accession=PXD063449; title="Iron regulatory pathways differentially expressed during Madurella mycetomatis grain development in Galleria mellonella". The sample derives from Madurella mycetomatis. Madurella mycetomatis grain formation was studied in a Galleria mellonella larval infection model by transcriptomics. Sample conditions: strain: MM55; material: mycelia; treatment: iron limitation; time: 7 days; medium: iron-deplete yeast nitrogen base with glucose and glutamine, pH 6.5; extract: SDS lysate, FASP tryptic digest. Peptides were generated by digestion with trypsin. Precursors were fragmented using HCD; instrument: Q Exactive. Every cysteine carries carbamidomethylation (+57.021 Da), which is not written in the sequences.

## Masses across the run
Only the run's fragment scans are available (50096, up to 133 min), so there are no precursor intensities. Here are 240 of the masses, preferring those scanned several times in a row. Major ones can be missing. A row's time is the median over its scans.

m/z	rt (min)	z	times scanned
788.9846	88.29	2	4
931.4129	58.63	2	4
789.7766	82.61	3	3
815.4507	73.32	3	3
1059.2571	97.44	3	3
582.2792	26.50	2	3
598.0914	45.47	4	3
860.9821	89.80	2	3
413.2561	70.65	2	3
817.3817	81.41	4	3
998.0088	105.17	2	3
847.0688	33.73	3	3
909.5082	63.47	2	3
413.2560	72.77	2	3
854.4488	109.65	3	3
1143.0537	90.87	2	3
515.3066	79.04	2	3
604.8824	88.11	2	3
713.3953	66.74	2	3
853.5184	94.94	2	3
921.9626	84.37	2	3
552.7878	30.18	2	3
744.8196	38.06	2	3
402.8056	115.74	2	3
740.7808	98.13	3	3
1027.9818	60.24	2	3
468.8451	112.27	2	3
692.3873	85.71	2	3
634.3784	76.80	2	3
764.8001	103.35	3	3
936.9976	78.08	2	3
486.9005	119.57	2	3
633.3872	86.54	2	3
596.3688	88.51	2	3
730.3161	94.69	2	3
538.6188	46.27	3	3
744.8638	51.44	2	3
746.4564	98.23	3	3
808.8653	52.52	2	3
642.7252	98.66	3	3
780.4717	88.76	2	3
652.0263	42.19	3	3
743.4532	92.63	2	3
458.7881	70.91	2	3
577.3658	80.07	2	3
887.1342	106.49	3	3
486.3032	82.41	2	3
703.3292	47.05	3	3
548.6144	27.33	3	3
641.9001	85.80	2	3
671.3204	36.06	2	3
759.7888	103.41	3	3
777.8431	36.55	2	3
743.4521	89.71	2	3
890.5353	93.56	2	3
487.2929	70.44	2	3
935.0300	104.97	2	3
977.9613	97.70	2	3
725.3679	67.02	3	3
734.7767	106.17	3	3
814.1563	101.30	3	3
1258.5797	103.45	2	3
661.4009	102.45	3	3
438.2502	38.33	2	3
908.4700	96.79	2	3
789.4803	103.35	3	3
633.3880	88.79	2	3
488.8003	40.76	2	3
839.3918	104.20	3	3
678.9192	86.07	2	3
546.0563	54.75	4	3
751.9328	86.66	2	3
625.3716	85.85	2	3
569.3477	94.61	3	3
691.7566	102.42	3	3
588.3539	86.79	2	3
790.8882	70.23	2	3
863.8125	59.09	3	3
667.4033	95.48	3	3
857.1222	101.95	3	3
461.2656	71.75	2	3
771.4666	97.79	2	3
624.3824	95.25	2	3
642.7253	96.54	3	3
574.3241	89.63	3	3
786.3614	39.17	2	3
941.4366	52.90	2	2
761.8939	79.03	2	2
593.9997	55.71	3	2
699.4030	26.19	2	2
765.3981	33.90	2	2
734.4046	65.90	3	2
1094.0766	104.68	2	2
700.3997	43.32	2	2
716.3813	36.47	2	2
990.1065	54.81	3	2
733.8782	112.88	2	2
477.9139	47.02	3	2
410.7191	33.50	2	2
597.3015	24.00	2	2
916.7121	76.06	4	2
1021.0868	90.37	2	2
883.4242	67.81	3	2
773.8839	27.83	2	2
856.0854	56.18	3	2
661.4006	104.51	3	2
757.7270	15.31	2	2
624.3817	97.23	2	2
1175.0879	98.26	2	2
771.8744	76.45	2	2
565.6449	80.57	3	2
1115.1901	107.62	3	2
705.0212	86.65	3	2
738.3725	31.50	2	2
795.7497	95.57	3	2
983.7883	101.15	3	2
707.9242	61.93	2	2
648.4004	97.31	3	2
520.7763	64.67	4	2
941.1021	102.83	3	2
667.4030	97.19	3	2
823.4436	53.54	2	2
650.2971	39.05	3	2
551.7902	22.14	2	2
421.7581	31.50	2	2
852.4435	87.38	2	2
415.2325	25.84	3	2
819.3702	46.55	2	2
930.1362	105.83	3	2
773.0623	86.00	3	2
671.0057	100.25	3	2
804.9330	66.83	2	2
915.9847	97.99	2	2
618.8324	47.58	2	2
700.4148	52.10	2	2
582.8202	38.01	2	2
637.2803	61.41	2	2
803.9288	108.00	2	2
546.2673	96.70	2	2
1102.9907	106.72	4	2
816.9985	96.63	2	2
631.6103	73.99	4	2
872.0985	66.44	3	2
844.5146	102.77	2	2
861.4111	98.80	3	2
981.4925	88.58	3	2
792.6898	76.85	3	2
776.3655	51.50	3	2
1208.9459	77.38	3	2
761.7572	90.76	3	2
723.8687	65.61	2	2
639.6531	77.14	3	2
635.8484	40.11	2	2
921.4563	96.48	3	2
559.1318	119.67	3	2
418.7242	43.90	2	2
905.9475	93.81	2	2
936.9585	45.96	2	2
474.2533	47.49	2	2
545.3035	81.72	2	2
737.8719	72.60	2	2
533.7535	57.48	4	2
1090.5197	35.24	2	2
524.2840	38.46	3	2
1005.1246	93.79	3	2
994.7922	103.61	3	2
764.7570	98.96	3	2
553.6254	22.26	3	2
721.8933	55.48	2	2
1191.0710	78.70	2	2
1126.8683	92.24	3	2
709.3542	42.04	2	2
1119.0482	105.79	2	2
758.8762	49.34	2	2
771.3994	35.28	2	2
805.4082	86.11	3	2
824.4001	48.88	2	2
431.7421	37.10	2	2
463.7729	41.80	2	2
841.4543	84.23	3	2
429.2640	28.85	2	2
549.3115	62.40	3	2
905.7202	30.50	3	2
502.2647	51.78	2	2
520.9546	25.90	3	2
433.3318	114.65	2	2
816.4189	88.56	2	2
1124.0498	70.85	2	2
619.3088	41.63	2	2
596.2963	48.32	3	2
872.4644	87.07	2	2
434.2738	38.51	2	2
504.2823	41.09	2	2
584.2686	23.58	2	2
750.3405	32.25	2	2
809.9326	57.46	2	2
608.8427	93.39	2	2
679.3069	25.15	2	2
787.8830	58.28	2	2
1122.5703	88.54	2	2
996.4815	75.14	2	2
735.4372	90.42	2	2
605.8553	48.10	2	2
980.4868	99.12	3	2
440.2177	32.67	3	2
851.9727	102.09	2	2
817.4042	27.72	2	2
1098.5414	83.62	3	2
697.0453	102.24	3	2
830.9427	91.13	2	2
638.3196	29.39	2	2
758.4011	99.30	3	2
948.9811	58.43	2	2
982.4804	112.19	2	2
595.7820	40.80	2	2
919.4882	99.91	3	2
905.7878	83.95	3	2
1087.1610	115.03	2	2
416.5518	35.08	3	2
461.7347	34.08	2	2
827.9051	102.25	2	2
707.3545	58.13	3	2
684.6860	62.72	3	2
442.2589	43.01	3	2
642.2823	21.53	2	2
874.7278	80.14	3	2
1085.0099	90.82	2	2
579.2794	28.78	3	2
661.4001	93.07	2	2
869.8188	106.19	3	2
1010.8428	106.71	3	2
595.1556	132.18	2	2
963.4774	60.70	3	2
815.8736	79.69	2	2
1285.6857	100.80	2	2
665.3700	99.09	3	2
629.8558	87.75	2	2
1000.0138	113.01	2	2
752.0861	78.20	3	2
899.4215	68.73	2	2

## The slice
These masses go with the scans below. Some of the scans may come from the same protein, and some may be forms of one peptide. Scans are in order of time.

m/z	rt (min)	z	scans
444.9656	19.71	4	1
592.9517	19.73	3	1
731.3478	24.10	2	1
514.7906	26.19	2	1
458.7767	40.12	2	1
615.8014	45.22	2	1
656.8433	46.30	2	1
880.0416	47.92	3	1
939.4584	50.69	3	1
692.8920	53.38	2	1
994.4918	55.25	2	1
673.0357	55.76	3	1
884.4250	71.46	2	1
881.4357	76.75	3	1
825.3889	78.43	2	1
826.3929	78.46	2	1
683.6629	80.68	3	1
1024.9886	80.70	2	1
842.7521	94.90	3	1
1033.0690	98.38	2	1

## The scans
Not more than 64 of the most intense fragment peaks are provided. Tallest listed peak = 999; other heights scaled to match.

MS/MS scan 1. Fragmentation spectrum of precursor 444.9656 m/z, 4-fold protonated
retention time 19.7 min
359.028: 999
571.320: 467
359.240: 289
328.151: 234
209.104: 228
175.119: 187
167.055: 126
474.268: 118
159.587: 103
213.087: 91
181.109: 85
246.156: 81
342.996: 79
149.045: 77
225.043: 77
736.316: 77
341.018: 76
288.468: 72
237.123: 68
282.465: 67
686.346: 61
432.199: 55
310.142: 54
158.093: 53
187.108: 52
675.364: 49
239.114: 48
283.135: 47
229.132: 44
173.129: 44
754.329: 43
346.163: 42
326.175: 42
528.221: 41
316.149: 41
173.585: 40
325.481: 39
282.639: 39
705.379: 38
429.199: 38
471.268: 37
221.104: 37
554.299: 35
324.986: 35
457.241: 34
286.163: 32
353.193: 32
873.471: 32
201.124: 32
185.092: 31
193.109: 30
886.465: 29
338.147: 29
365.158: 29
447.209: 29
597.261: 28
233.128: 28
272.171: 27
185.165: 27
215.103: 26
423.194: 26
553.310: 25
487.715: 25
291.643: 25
Ion assignments:
* 175.119 = y1 +R
* 246.156 = y2 +A
* 359.240 = y3 +L
* 474.268 = y4 +D
* 571.320 = y5 +P
* 286.163 = y5²⁺
* 686.346 = y6 +D
* 886.465 = y8 +TV
* 209.104 = b2 +HA
* 346.163 = b3 +H
* 173.585 = b3²⁺
* 447.209 = b4 +T
* 754.329 = b7 +YGS
* 158.093 = y1-NH3
* 229.132 = y2-NH3
* 457.241 = y4-NH3
* 553.310 = y5-H2O
* 554.299 = y5-NH3
* 328.151 = b3-H2O
* 429.199 = b4-H2O
* 215.103 = b4-H2O²⁺
* 736.316 = b7-H2O
* 487.715 = b9-H2O²⁺
* 181.109 = a2
* 173.129 = TV-CO internal
* 185.092 = DP-CO internal
* 201.124 = TV internal
* 213.087 = DP internal
* 221.104 = HT-H2O internal
* 239.114 = HT internal
* 316.149 = TVD internal
Proposed sequence: HAHTYGSHTVDPDLAR, firm
Source protein: Alpha-1,4 glucan phosphorylase (MMYC01_204642, A0A175W322)

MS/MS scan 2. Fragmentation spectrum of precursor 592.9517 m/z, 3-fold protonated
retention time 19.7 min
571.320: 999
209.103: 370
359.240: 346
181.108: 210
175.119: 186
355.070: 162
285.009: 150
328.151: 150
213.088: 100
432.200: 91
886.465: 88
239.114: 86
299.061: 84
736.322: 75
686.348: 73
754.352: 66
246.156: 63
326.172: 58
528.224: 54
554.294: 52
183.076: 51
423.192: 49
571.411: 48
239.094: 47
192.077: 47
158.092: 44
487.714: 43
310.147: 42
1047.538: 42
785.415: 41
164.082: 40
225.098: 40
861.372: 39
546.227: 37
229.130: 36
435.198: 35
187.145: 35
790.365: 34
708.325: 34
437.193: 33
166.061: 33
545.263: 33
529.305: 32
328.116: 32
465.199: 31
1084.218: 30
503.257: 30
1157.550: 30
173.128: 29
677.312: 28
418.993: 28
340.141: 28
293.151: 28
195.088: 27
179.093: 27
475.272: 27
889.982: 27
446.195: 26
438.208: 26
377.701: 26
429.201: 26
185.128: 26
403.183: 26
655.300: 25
The same neutral mass as scan 1, at another charge and at about the same time. The peaks in common include scan 1's b2, y1, y2, y3, y5, y6 and y8.
Ion assignments:
* 175.119 = y1 +R
* 246.156 = y2 +A
* 359.240 = y3 +L
* 571.320 = y5 +PD
* 686.348 = y6 +D
* 785.415 = y7 +V
* 886.465 = y8 +T
* 209.103 = b2 +HA
* 446.195 = b8²⁺
* 158.092 = y1-NH3
* 229.130 = y2-NH3
* 554.294 = y5-NH3
* 503.257 = y9-H2O²⁺
* 328.151 = b3-H2O
* 429.201 = b4-H2O
* 736.322 = b7-H2O
* 437.193 = b8-H2O²⁺
* 487.714 = b9-H2O²⁺
* 181.108 = a2
* 185.128 = LA internal
* 213.088 = DP internal
* 225.098 = SH internal
* 239.114 = HT internal
* 326.172 = PDL internal
* 328.116 = DPD internal
Proposed sequence: HAHTYGSHTVDPDLAR, firm
Source protein: Alpha-1,4 glucan phosphorylase (MMYC01_204642, A0A175W322)

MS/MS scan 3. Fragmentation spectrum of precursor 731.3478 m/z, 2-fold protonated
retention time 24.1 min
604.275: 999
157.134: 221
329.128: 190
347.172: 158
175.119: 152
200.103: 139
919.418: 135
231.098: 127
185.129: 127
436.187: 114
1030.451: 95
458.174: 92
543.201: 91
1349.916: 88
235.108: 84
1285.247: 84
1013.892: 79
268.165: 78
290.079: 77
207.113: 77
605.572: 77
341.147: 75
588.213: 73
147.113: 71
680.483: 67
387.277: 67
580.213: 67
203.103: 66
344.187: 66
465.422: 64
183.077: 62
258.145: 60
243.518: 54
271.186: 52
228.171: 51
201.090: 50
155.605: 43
Ion assignments:
* 147.113 = y1 +K
* 436.187 = y3 +CE
* 604.275 = y5 +PA
* 919.418 = y8 +DSI
* 185.129 = b2 +AI
* 258.145 = y2-H2O
* 1030.451 = y9-NH3
* 268.165 = b3-H2O
* 157.134 = a2
* 203.103 = TE-CO internal
* 231.098 = TE internal
* 290.079 = CE internal
* 329.128 = PAC internal
* 458.174 = PACE internal
Proposed sequence: AITEQDSIPACEK, good
Source protein: Pre-mRNA-splicing factor ISY1 (MMYC01_209411, A0A175VQK3)

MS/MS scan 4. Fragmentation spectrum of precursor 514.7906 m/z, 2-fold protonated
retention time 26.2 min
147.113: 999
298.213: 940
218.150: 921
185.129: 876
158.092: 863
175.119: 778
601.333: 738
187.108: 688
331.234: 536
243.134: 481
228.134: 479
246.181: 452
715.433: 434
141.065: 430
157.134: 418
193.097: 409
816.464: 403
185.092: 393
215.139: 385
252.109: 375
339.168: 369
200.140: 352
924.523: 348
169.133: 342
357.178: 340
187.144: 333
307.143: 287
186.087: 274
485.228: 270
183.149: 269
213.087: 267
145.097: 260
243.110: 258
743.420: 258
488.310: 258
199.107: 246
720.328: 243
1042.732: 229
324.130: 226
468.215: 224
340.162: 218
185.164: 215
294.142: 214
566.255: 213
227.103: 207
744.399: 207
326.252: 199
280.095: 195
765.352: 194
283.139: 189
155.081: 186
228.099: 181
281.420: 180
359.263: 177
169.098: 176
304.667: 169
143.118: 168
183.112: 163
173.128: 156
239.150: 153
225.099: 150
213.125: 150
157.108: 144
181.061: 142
Ion assignments:
* 147.113 = y1 +K
* 246.181 = y2 +V
* 359.263 = y3 +L
* 488.310 = y4 +E
* 715.433 = y6 +NL
* 186.087 = b2 +NA
* 158.092 = a2
Proposed sequence: NAQNLELVK, good
Source protein: Meiotically up-regulated gene 60 protein (MMYC01_205559, A0A175W0W0)

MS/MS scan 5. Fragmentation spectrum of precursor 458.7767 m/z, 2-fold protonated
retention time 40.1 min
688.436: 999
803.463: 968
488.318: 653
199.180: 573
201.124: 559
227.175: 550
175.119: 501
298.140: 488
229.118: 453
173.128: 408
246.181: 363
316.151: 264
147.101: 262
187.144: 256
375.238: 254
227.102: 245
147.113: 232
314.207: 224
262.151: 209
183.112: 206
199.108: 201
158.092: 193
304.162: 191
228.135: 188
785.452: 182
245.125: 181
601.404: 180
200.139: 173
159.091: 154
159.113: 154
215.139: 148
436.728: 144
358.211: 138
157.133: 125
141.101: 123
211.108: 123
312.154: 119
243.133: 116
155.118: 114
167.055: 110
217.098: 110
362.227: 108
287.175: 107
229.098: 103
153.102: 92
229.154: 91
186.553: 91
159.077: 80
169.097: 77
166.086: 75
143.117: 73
Ion assignments:
* 175.119 = y1 +R
* 262.151 = y2 +S
* 375.238 = y3 +L
* 488.318 = y4 +L
* 601.404 = y5 +I
* 688.436 = y6 +S
* 803.463 = y7 +D
* 229.118 = b2 +ID
* 316.151 = b3 +S
* 158.092 = y1-NH3
* 245.125 = y2-NH3
* 358.211 = y3-NH3
* 785.452 = y7-H2O
* 211.108 = b2-H2O
* 298.140 = b3-H2O
* 201.124 = a2
* 199.180 = IL-CO internal
* 227.175 = IL internal
* 314.207 = SIL internal
Proposed sequence: IDSILLSR, firm
Source protein: Meiotically up-regulated gene 60 protein (MMYC01_205559, A0A175W0W0)

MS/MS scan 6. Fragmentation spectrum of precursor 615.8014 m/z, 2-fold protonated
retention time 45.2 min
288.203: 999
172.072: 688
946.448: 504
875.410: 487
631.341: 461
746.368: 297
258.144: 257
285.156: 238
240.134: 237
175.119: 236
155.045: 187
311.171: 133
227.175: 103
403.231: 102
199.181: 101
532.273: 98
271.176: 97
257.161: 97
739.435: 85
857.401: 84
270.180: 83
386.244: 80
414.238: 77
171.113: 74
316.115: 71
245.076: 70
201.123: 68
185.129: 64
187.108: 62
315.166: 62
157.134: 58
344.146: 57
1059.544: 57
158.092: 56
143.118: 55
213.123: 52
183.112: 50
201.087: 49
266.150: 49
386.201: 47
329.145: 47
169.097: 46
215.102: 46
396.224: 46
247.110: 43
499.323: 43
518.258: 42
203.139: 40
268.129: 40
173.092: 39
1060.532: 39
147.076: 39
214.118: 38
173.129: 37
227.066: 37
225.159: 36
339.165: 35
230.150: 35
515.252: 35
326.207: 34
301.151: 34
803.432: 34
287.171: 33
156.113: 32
Ion assignments:
* 175.119 = y1 +R
* 288.203 = y2 +L
* 403.231 = y3 +D
* 532.273 = y4 +E
* 631.341 = y5 +V
* 746.368 = y6 +D
* 875.410 = y7 +E
* 946.448 = y8 +A
* 172.072 = b2 +GN
* 285.156 = b3 +L
* 158.092 = y1-NH3
* 271.176 = y2-NH3
* 386.201 = y3-NH3
* 857.401 = y7-H2O
* 155.045 = b2-NH3
* 268.129 = b3-NH3
* 339.165 = b4-NH3
* 257.161 = a3
* 157.134 = LA-CO internal
* 173.092 = AE-CO internal
* 185.129 = LA internal
* 187.108 = DV-CO internal
* 201.087 = AE internal
* 215.102 = DV internal
* 227.066 = ED-H2O internal
* 245.076 = ED internal
* 316.115 = AED internal
* 344.146 = EDV internal
Proposed sequence: GNLAEDVEDLR, firm
Source protein: Alpha-1,4 glucan phosphorylase (MMYC01_204642, A0A175W322)

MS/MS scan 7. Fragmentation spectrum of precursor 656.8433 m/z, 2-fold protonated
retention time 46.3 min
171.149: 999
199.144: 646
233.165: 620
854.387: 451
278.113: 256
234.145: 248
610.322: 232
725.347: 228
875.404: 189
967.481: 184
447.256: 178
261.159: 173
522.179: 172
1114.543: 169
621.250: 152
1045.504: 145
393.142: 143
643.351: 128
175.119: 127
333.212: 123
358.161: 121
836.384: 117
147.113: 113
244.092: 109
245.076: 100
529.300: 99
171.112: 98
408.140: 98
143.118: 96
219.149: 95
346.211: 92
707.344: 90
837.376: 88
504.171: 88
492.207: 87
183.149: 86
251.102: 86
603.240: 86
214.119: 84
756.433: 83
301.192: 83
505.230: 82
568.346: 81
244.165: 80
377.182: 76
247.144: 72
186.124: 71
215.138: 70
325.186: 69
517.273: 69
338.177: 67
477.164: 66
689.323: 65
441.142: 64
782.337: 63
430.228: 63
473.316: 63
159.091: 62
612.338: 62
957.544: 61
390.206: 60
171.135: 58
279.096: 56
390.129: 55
Ion assignments:
* 147.113 = y1 +K
* 234.145 = y2 +S
* 333.212 = y3 +V
* 447.256 = y4 +N
* 610.322 = y5 +Y
* 725.347 = y6 +D
* 854.387 = y7 +E
* 967.481 = y8 +I
* 1114.543 = y9 +F
* 199.144 = b2 +VV
* 346.211 = b3 +F
* 430.228 = y4-NH3
* 836.384 = y7-H2O
* 171.149 = a2
* 186.124 = NV-CO internal
* 214.119 = NV internal
* 219.149 = VF-CO internal
* 233.165 = FI-CO internal
* 245.076 = ED internal
* 247.144 = VF internal
* 251.102 = DY-CO internal
* 261.159 = FI internal
* 278.113 = YN internal
* 279.096 = DY internal
* 358.161 = IED internal
* 377.182 = YNV internal
* 390.129 = EDY-H2O internal
* 393.142 = DYN internal
* 408.140 = EDY internal
* 492.207 = DYNV internal
* 505.230 = FIED internal
* 522.179 = EDYN internal
Proposed sequence: VVFIEDYNVSK, firm
Source protein: Alpha-1,4 glucan phosphorylase (MMYC01_204642, A0A175W322)

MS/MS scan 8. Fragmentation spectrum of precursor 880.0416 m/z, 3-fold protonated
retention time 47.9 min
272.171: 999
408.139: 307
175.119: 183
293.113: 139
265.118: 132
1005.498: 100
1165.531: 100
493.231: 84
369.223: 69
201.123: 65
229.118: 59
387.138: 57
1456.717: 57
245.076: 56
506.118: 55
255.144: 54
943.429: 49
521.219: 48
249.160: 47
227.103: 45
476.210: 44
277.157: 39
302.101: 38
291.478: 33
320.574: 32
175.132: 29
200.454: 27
Ion assignments: none
Proposed sequence: unidentified

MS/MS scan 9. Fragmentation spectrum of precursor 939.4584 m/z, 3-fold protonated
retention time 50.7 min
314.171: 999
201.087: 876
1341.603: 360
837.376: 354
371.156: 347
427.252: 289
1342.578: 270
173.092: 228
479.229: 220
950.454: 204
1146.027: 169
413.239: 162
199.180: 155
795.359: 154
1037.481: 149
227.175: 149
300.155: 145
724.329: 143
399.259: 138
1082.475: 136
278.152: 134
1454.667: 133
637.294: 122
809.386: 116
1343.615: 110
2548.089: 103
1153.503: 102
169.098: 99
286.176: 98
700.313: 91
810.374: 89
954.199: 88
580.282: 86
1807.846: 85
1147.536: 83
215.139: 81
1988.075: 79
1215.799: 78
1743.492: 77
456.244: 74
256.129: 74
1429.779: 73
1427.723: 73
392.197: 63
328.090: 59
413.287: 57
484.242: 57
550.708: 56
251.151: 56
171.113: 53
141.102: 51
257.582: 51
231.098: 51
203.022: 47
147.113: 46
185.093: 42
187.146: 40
Ion assignments:
* 147.113 = y1 +K
* 278.152 = y2 +M
* 392.197 = y3 +N
* 479.229 = y4 +S
* 580.282 = y5 +T
* 637.294 = y6 +G
* 724.329 = y7 +S
* 795.359 = y8 +A
* 1082.475 = y11 +GTE
* 1153.503 = y12 +A
* 1341.603 = y14 +ST
* 1454.667 = y15 +I
* 1807.846 = y18 +SEH
* 1146.027 = y23²⁺
* 201.087 = b2 +AE
* 314.171 = b3 +I
* 427.252 = b4 +I
* 173.092 = a2
* 286.176 = a3
* 399.259 = a4
* 141.102 = PA-CO internal
* 169.098 = PA internal
* 199.180 = II-CO internal
* 227.175 = II internal
* 231.098 = TE internal
* 251.151 = HI internal
* 256.129 = PAS internal
* 371.156 = PASD internal
* 484.242 = PASDI internal
Proposed sequence: AEIIVPASDISEHISTAGTEASGTSNMK, firm
Source protein: Alpha-1,4 glucan phosphorylase (MMYC01_204642, A0A175W322)

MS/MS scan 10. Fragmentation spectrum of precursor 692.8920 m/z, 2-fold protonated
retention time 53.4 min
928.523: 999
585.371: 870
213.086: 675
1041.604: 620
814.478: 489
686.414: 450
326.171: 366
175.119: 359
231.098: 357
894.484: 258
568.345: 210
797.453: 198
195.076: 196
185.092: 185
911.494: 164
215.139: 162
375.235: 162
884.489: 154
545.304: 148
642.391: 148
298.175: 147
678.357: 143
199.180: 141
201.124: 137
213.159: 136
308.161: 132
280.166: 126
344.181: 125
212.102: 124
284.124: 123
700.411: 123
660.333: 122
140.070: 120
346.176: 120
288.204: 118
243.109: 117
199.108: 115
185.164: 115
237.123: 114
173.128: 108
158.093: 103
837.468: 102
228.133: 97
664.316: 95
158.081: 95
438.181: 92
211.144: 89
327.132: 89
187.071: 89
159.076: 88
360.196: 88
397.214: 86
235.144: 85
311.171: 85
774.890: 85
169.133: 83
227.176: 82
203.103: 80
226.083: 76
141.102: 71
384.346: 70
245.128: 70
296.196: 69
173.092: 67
Ion assignments:
* 175.119 = y1 +R
* 288.204 = y2 +L
* 375.235 = y3 +S
* 585.371 = y5 +PL
* 686.414 = y6 +T
* 814.478 = y7 +Q
* 928.523 = y8 +N
* 1041.604 = y9 +L
* 231.098 = b2 +ET
* 344.181 = b3 +I
* 158.093 = y1-NH3
* 568.345 = y5-NH3
* 797.453 = y7-NH3
* 911.494 = y8-NH3
* 213.086 = b2-H2O
* 326.171 = b3-H2O
* 203.103 = a2
* 173.128 = LS-CO internal
* 199.108 = TP internal
* 199.180 = IL-CO internal
* 201.124 = LS internal
* 211.144 = PL internal
* 215.139 = TI internal
* 227.176 = IL internal
* 228.133 = LN internal
* 243.109 = NQ internal
* 280.166 = PLS-H2O internal
* 298.175 = PLS internal
Proposed sequence: ETILNQTPLSLR, firm
Source protein: Meiotically up-regulated gene 60 protein (MMYC01_205559, A0A175W0W0)

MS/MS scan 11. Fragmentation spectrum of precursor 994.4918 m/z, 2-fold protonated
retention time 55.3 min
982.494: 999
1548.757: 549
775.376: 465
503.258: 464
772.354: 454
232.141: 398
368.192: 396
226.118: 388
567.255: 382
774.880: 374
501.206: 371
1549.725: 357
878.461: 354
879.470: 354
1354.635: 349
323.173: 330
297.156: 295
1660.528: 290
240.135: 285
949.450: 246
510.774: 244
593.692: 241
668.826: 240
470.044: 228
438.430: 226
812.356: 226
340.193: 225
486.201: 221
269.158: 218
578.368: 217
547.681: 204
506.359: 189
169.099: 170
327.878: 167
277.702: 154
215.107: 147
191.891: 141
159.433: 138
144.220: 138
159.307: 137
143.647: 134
Ion assignments:
* 232.141 = y2 +GR
* 503.258 = y5 +VGD
* 772.354 = y8 +PGD
* 982.494 = y10 +PL
* 1354.635 = y13 +GWE
* 1548.757 = y15 +PP
* 774.880 = y15²⁺
* 226.118 = b3 +AGP
* 297.156 = b4 +A
* 368.192 = b5 +A
* 668.826 = y13-H2O²⁺
* 169.099 = PA internal
* 240.135 = PAA internal
* 323.173 = APPG internal
* 567.255 = PPGWE internal
* 775.376 = y15²⁺ 13C
Proposed sequence: AGPAAAPPGWEPLPGDVGDGR as its M+1 isotope, good
Source protein: Pre-mRNA-splicing factor ISY1 (MMYC01_209411, A0A175VQK3)

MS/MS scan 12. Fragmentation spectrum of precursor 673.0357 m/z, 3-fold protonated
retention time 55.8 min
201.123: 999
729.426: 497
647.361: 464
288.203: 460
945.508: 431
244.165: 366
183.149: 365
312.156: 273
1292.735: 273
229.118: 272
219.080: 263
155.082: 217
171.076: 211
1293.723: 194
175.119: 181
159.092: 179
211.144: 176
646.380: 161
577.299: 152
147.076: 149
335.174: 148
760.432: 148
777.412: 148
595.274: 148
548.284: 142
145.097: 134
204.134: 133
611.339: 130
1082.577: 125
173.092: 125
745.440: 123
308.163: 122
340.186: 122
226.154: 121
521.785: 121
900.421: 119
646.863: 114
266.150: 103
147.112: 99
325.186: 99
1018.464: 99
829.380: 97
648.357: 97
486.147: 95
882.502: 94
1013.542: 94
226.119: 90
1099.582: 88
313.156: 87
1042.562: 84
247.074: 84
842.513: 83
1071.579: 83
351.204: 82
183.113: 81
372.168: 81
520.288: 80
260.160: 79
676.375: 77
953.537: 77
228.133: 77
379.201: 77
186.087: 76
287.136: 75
Ion assignments:
* 147.112 = y1 +K
* 244.165 = y2 +P
* 646.380 = y6
* 745.440 = y7 +V
* 882.502 = y8 +H
* 953.537 = y9 +A
* 1082.577 = y10 +E
* 646.863 = y12²⁺ +PI
* 229.118 = b2 +DI
* 226.154 = y2-H2O
* 312.156 = b3-H2O
* 595.274 = b6-NH3
* 777.412 = b15-H2O²⁺
* 201.123 = a2
* 287.136 = TAN internal
* 325.186 = NPL internal
* 340.186 = PIE internal
* 548.284 = PIEAH internal
Proposed sequence: DITANPLPIEAHVISTTPK, firm
Source protein: Meiotically up-regulated gene 60 protein (MMYC01_205559, A0A175W0W0)

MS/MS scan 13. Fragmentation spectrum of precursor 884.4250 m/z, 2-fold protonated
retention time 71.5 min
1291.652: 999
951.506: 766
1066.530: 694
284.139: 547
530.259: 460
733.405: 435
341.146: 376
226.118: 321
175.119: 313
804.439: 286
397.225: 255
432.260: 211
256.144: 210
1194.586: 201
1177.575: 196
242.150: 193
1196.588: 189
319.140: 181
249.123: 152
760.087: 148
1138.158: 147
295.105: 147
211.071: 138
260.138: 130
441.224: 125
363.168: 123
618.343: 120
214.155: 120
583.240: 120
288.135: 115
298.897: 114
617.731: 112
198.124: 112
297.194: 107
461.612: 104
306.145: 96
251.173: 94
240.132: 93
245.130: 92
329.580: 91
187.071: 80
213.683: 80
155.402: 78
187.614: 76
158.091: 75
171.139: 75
Ion assignments:
* 175.119 = y1 +R
* 432.260 = y4 +SAV
* 733.405 = y7 +GMI
* 804.439 = y8 +A
* 951.506 = y9 +F
* 1066.530 = y10 +D
* 1194.586 = y11 +Q
* 1291.652 = y12 +P
* 306.145 = b3 +GTF
* 363.168 = b4 +G
* 158.091 = y1-NH3
* 1177.575 = y11-NH3
* 288.135 = b3-H2O
* 198.124 = PQ-CO internal
* 226.118 = PQ internal
* 245.130 = MI internal
* 249.123 = TF internal
* 319.140 = FGN internal
* 341.146 = PQD internal
Proposed sequence: GTFGNPQDFAGMISAVR, firm
Source protein: Alpha-1,4 glucan phosphorylase (MMYC01_204642, A0A175W322)

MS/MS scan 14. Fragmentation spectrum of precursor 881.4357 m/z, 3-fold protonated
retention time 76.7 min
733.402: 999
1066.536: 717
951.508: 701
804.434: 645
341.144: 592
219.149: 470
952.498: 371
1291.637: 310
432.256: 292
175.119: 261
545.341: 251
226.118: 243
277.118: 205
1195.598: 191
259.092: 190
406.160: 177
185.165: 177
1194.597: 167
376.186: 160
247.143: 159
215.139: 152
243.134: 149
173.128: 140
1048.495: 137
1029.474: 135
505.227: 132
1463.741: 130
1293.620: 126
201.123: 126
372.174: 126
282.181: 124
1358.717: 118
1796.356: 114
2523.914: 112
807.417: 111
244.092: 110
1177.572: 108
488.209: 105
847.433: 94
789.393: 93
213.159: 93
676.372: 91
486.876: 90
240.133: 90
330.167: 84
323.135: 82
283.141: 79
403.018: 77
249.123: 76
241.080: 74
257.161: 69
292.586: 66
Relative to scan 13, this peptide measures about 874.45 Da heavier. The peaks in common include that scan's y1, y4, y7, y8, y9, y10, y11 and y12.
Ion assignments:
* 175.119 = y1 +R
* 432.256 = y4 +SAV
* 545.341 = y5 +I
* 676.372 = y6 +M
* 733.402 = y7 +G
* 804.434 = y8 +A
* 951.508 = y9 +F
* 1066.536 = y10 +D
* 1194.597 = y11 +Q
* 1291.637 = y12 +P
* 247.143 = b2 +VF
* 376.186 = b3 +E
* 505.227 = b4 +E
* 257.161 = y2-NH3
* 1177.572 = y11-NH3
* 219.149 = a2
* 173.128 = IS-CO internal
* 201.123 = IS internal
* 215.139 = EI-CO internal
* 226.118 = PQ internal
* 241.080 = EE-H2O internal
* 243.134 = EI internal
* 244.092 = QD internal
* 249.123 = TF internal
* 259.092 = EE internal
* 277.118 = FE internal
* 341.144 = PQD internal
* 372.174 = EEI internal
* 406.160 = FEE internal
* 1195.598 = y11 13C
Proposed sequence: VFEEIEKGTFGNPQDFAGMISAVR, firm
Source protein: Alpha-1,4 glucan phosphorylase (MMYC01_204642, A0A175W322)

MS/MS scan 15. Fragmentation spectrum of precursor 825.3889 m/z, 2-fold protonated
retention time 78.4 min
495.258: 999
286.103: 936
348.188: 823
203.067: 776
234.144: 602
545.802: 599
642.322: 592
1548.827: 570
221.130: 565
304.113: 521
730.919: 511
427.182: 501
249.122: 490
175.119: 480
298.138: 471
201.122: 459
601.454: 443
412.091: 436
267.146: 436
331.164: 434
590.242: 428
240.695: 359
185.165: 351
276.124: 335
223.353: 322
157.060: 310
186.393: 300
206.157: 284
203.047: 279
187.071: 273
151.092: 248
Ion assignments:
* 234.144 = y2 +SK
* 348.188 = y3 +N
* 495.258 = y4 +F
* 642.322 = y5 +F
* 203.067 = b2 +SD
* 304.113 = b3 +T
* 331.164 = y3-NH3
* 286.103 = b3-H2O
* 276.124 = a3
Proposed sequence: SDTFEDSLLFFNSK, good
Source protein: Meiotically up-regulated gene 60 protein (MMYC01_205559, A0A175W0W0)

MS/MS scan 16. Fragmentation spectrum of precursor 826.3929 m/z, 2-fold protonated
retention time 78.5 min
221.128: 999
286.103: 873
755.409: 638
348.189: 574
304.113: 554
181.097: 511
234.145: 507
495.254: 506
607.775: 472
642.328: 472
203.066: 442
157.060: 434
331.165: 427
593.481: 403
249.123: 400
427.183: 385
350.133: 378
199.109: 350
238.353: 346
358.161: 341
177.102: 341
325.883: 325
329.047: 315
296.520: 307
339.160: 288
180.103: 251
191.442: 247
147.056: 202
Ion assignments:
* 234.145 = y2 +SK
* 348.189 = y3 +N
* 495.254 = y4 +F
* 642.328 = y5 +F
* 755.409 = y6 +L
* 203.066 = b2 +SD
* 304.113 = b3 +T
* 331.165 = y3-NH3
* 286.103 = b3-H2O
* 221.128 = TF-CO internal
* 249.123 = TF internal
Proposed sequence: SDTFEDSLLFFNSK as its M+2 isotope, firm
Source protein: Meiotically up-regulated gene 60 protein (MMYC01_205559, A0A175W0W0)

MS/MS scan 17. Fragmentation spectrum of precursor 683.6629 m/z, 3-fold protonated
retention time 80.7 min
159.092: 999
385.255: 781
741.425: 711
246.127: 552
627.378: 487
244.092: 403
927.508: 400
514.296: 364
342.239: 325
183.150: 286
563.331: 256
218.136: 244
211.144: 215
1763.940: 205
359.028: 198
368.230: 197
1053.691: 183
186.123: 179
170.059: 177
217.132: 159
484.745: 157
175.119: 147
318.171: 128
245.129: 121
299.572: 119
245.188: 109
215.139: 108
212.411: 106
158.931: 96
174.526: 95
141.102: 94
Ion assignments:
* 175.119 = y1 +R
* 385.255 = y3 +PL
* 514.296 = y4 +E
* 627.378 = y5 +I
* 741.425 = y6 +N
* 927.508 = y7 +W
* 368.230 = y3-NH3
* 246.127 = a2
* 183.150 = PL-CO internal
* 211.144 = PL internal
* 244.092 = NE internal
* 159.092 = immonium W
Proposed sequence: CINEYAEEIWNIEPLR, good
Source protein: Alpha-1,4 glucan phosphorylase (MMYC01_204642, A0A175W322)

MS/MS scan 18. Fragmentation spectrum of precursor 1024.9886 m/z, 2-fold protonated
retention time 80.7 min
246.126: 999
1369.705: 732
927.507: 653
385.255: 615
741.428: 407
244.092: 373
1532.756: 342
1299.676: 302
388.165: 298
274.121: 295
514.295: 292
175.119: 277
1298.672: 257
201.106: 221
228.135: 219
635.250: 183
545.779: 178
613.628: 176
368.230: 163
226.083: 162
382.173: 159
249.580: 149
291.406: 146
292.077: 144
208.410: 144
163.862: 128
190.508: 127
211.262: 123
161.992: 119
The same neutral mass as scan 17, in a different charge state and at about the same time. The peaks in common include that scan's y1, y3, y4, y6 and y7.
Ion assignments:
* 175.119 = y1 +R
* 385.255 = y3 +PL
* 514.295 = y4 +E
* 741.428 = y6 +NI
* 927.507 = y7 +W
* 1298.672 = y10 +EEI
* 1369.705 = y11 +A
* 1532.756 = y12 +Y
* 274.121 = b2 +CI
* 388.165 = b3 +N
* 368.230 = y3-NH3
* 246.126 = a2
* 226.083 = NE-H2O internal
* 228.135 = IN internal
* 244.092 = NE internal
* 1299.676 = y10 13C
Proposed sequence: CINEYAEEIWNIEPLR, firm
Source protein: Alpha-1,4 glucan phosphorylase (MMYC01_204642, A0A175W322)

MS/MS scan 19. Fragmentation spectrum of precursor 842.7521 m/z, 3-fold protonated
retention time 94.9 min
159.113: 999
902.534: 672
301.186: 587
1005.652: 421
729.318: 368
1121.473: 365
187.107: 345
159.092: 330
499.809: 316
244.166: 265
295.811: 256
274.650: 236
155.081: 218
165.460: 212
Ion assignments:
* 244.166 = y2 +PK
* 301.186 = y3 +G
* 902.534 = y8
* 187.107 = b2 +SV
* 159.113 = a2
* 155.081 = GP internal
Proposed sequence: SVTDFLDHTSGFCGVDIFLLGPK as its M+1 isotope, tentative
Source protein: Meiotically up-regulated gene 60 protein (MMYC01_205559, A0A175W0W0), if the peptide is right

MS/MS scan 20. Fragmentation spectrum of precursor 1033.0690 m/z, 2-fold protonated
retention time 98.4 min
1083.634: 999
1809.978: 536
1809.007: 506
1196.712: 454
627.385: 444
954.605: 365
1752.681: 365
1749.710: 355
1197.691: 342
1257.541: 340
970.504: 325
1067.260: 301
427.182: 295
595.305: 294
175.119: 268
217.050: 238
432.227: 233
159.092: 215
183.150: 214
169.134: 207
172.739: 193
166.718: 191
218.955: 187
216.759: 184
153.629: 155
Ion assignments: none
Proposed sequence: no peptide assigned

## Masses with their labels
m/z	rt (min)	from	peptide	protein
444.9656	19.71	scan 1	HAHTYGSHTVDPDLAR	Alpha-1,4 glucan phosphorylase (A0A175W322)
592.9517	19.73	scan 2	HAHTYGSHTVDPDLAR	Alpha-1,4 glucan phosphorylase (A0A175W322)
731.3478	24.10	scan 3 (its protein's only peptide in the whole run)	AITEQDSIPACEK	Pre-mRNA-splicing factor ISY1 (A0A175VQK3) (rests on one peptide)
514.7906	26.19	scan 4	NAQNLELVK	Meiotically up-regulated gene 60 protein (A0A175W0W0)
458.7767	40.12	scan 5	IDSILLSR	Meiotically up-regulated gene 60 protein (A0A175W0W0)
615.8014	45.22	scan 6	GNLAEDVEDLR	Alpha-1,4 glucan phosphorylase (A0A175W322)
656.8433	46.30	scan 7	VVFIEDYNVSK	Alpha-1,4 glucan phosphorylase (A0A175W322)
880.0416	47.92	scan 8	unlabelled	-
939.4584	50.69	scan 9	AEIIVPASDISEHISTAGTEASGTSNMK	Alpha-1,4 glucan phosphorylase (A0A175W322)
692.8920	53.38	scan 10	ETILNQTPLSLR	Meiotically up-regulated gene 60 protein (A0A175W0W0)
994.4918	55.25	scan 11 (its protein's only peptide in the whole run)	AGPAAAPPGWEPLPGDVGDGR as its M+1 isotope	Pre-mRNA-splicing factor ISY1 (A0A175VQK3) (rests on one peptide)
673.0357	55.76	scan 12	DITANPLPIEAHVISTTPK	Meiotically up-regulated gene 60 protein (A0A175W0W0)
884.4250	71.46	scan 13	GTFGNPQDFAGMISAVR	Alpha-1,4 glucan phosphorylase (A0A175W322)
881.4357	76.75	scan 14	VFEEIEKGTFGNPQDFAGMISAVR	Alpha-1,4 glucan phosphorylase (A0A175W322)
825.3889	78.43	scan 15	SDTFEDSLLFFNSK	Meiotically up-regulated gene 60 protein (A0A175W0W0)
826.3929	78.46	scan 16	SDTFEDSLLFFNSK as its M+2 isotope	Meiotically up-regulated gene 60 protein (A0A175W0W0)
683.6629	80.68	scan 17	CINEYAEEIWNIEPLR	Alpha-1,4 glucan phosphorylase (A0A175W322)
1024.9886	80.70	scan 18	CINEYAEEIWNIEPLR	Alpha-1,4 glucan phosphorylase (A0A175W322)
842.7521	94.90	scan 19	SVTDFLDHTSGFCGVDIFLLGPK as its M+1 isotope (uncertain)	Meiotically up-regulated gene 60 protein (A0A175W0W0), if the peptide is right
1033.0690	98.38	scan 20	unlabelled	-

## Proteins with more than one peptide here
- Scans 1, 2, 6, 7, 9, 13, 14, 17 and 18: 7 peptides of Alpha-1,4 glucan phosphorylase (MMYC01_204642, A0A175W322). These scans cover residues 694-732, 764-814 and 865-880 of its 890 residues.
- Scans 3 and 11: 2 peptides of Pre-mRNA-splicing factor ISY1 (MMYC01_209411, A0A175VQK3). These scans cover residues 36-48 and 200-220 of its 246 residues.
- Scans 4, 5, 10, 12, 15 and 16: 5 peptides of Meiotically up-regulated gene 60 protein (MMYC01_205559, A0A175W0W0). These scans cover residues 118-136, 159-170, 359-366, 620-628 and 807-820 of its 978 residues. Scan 19 may belong here too.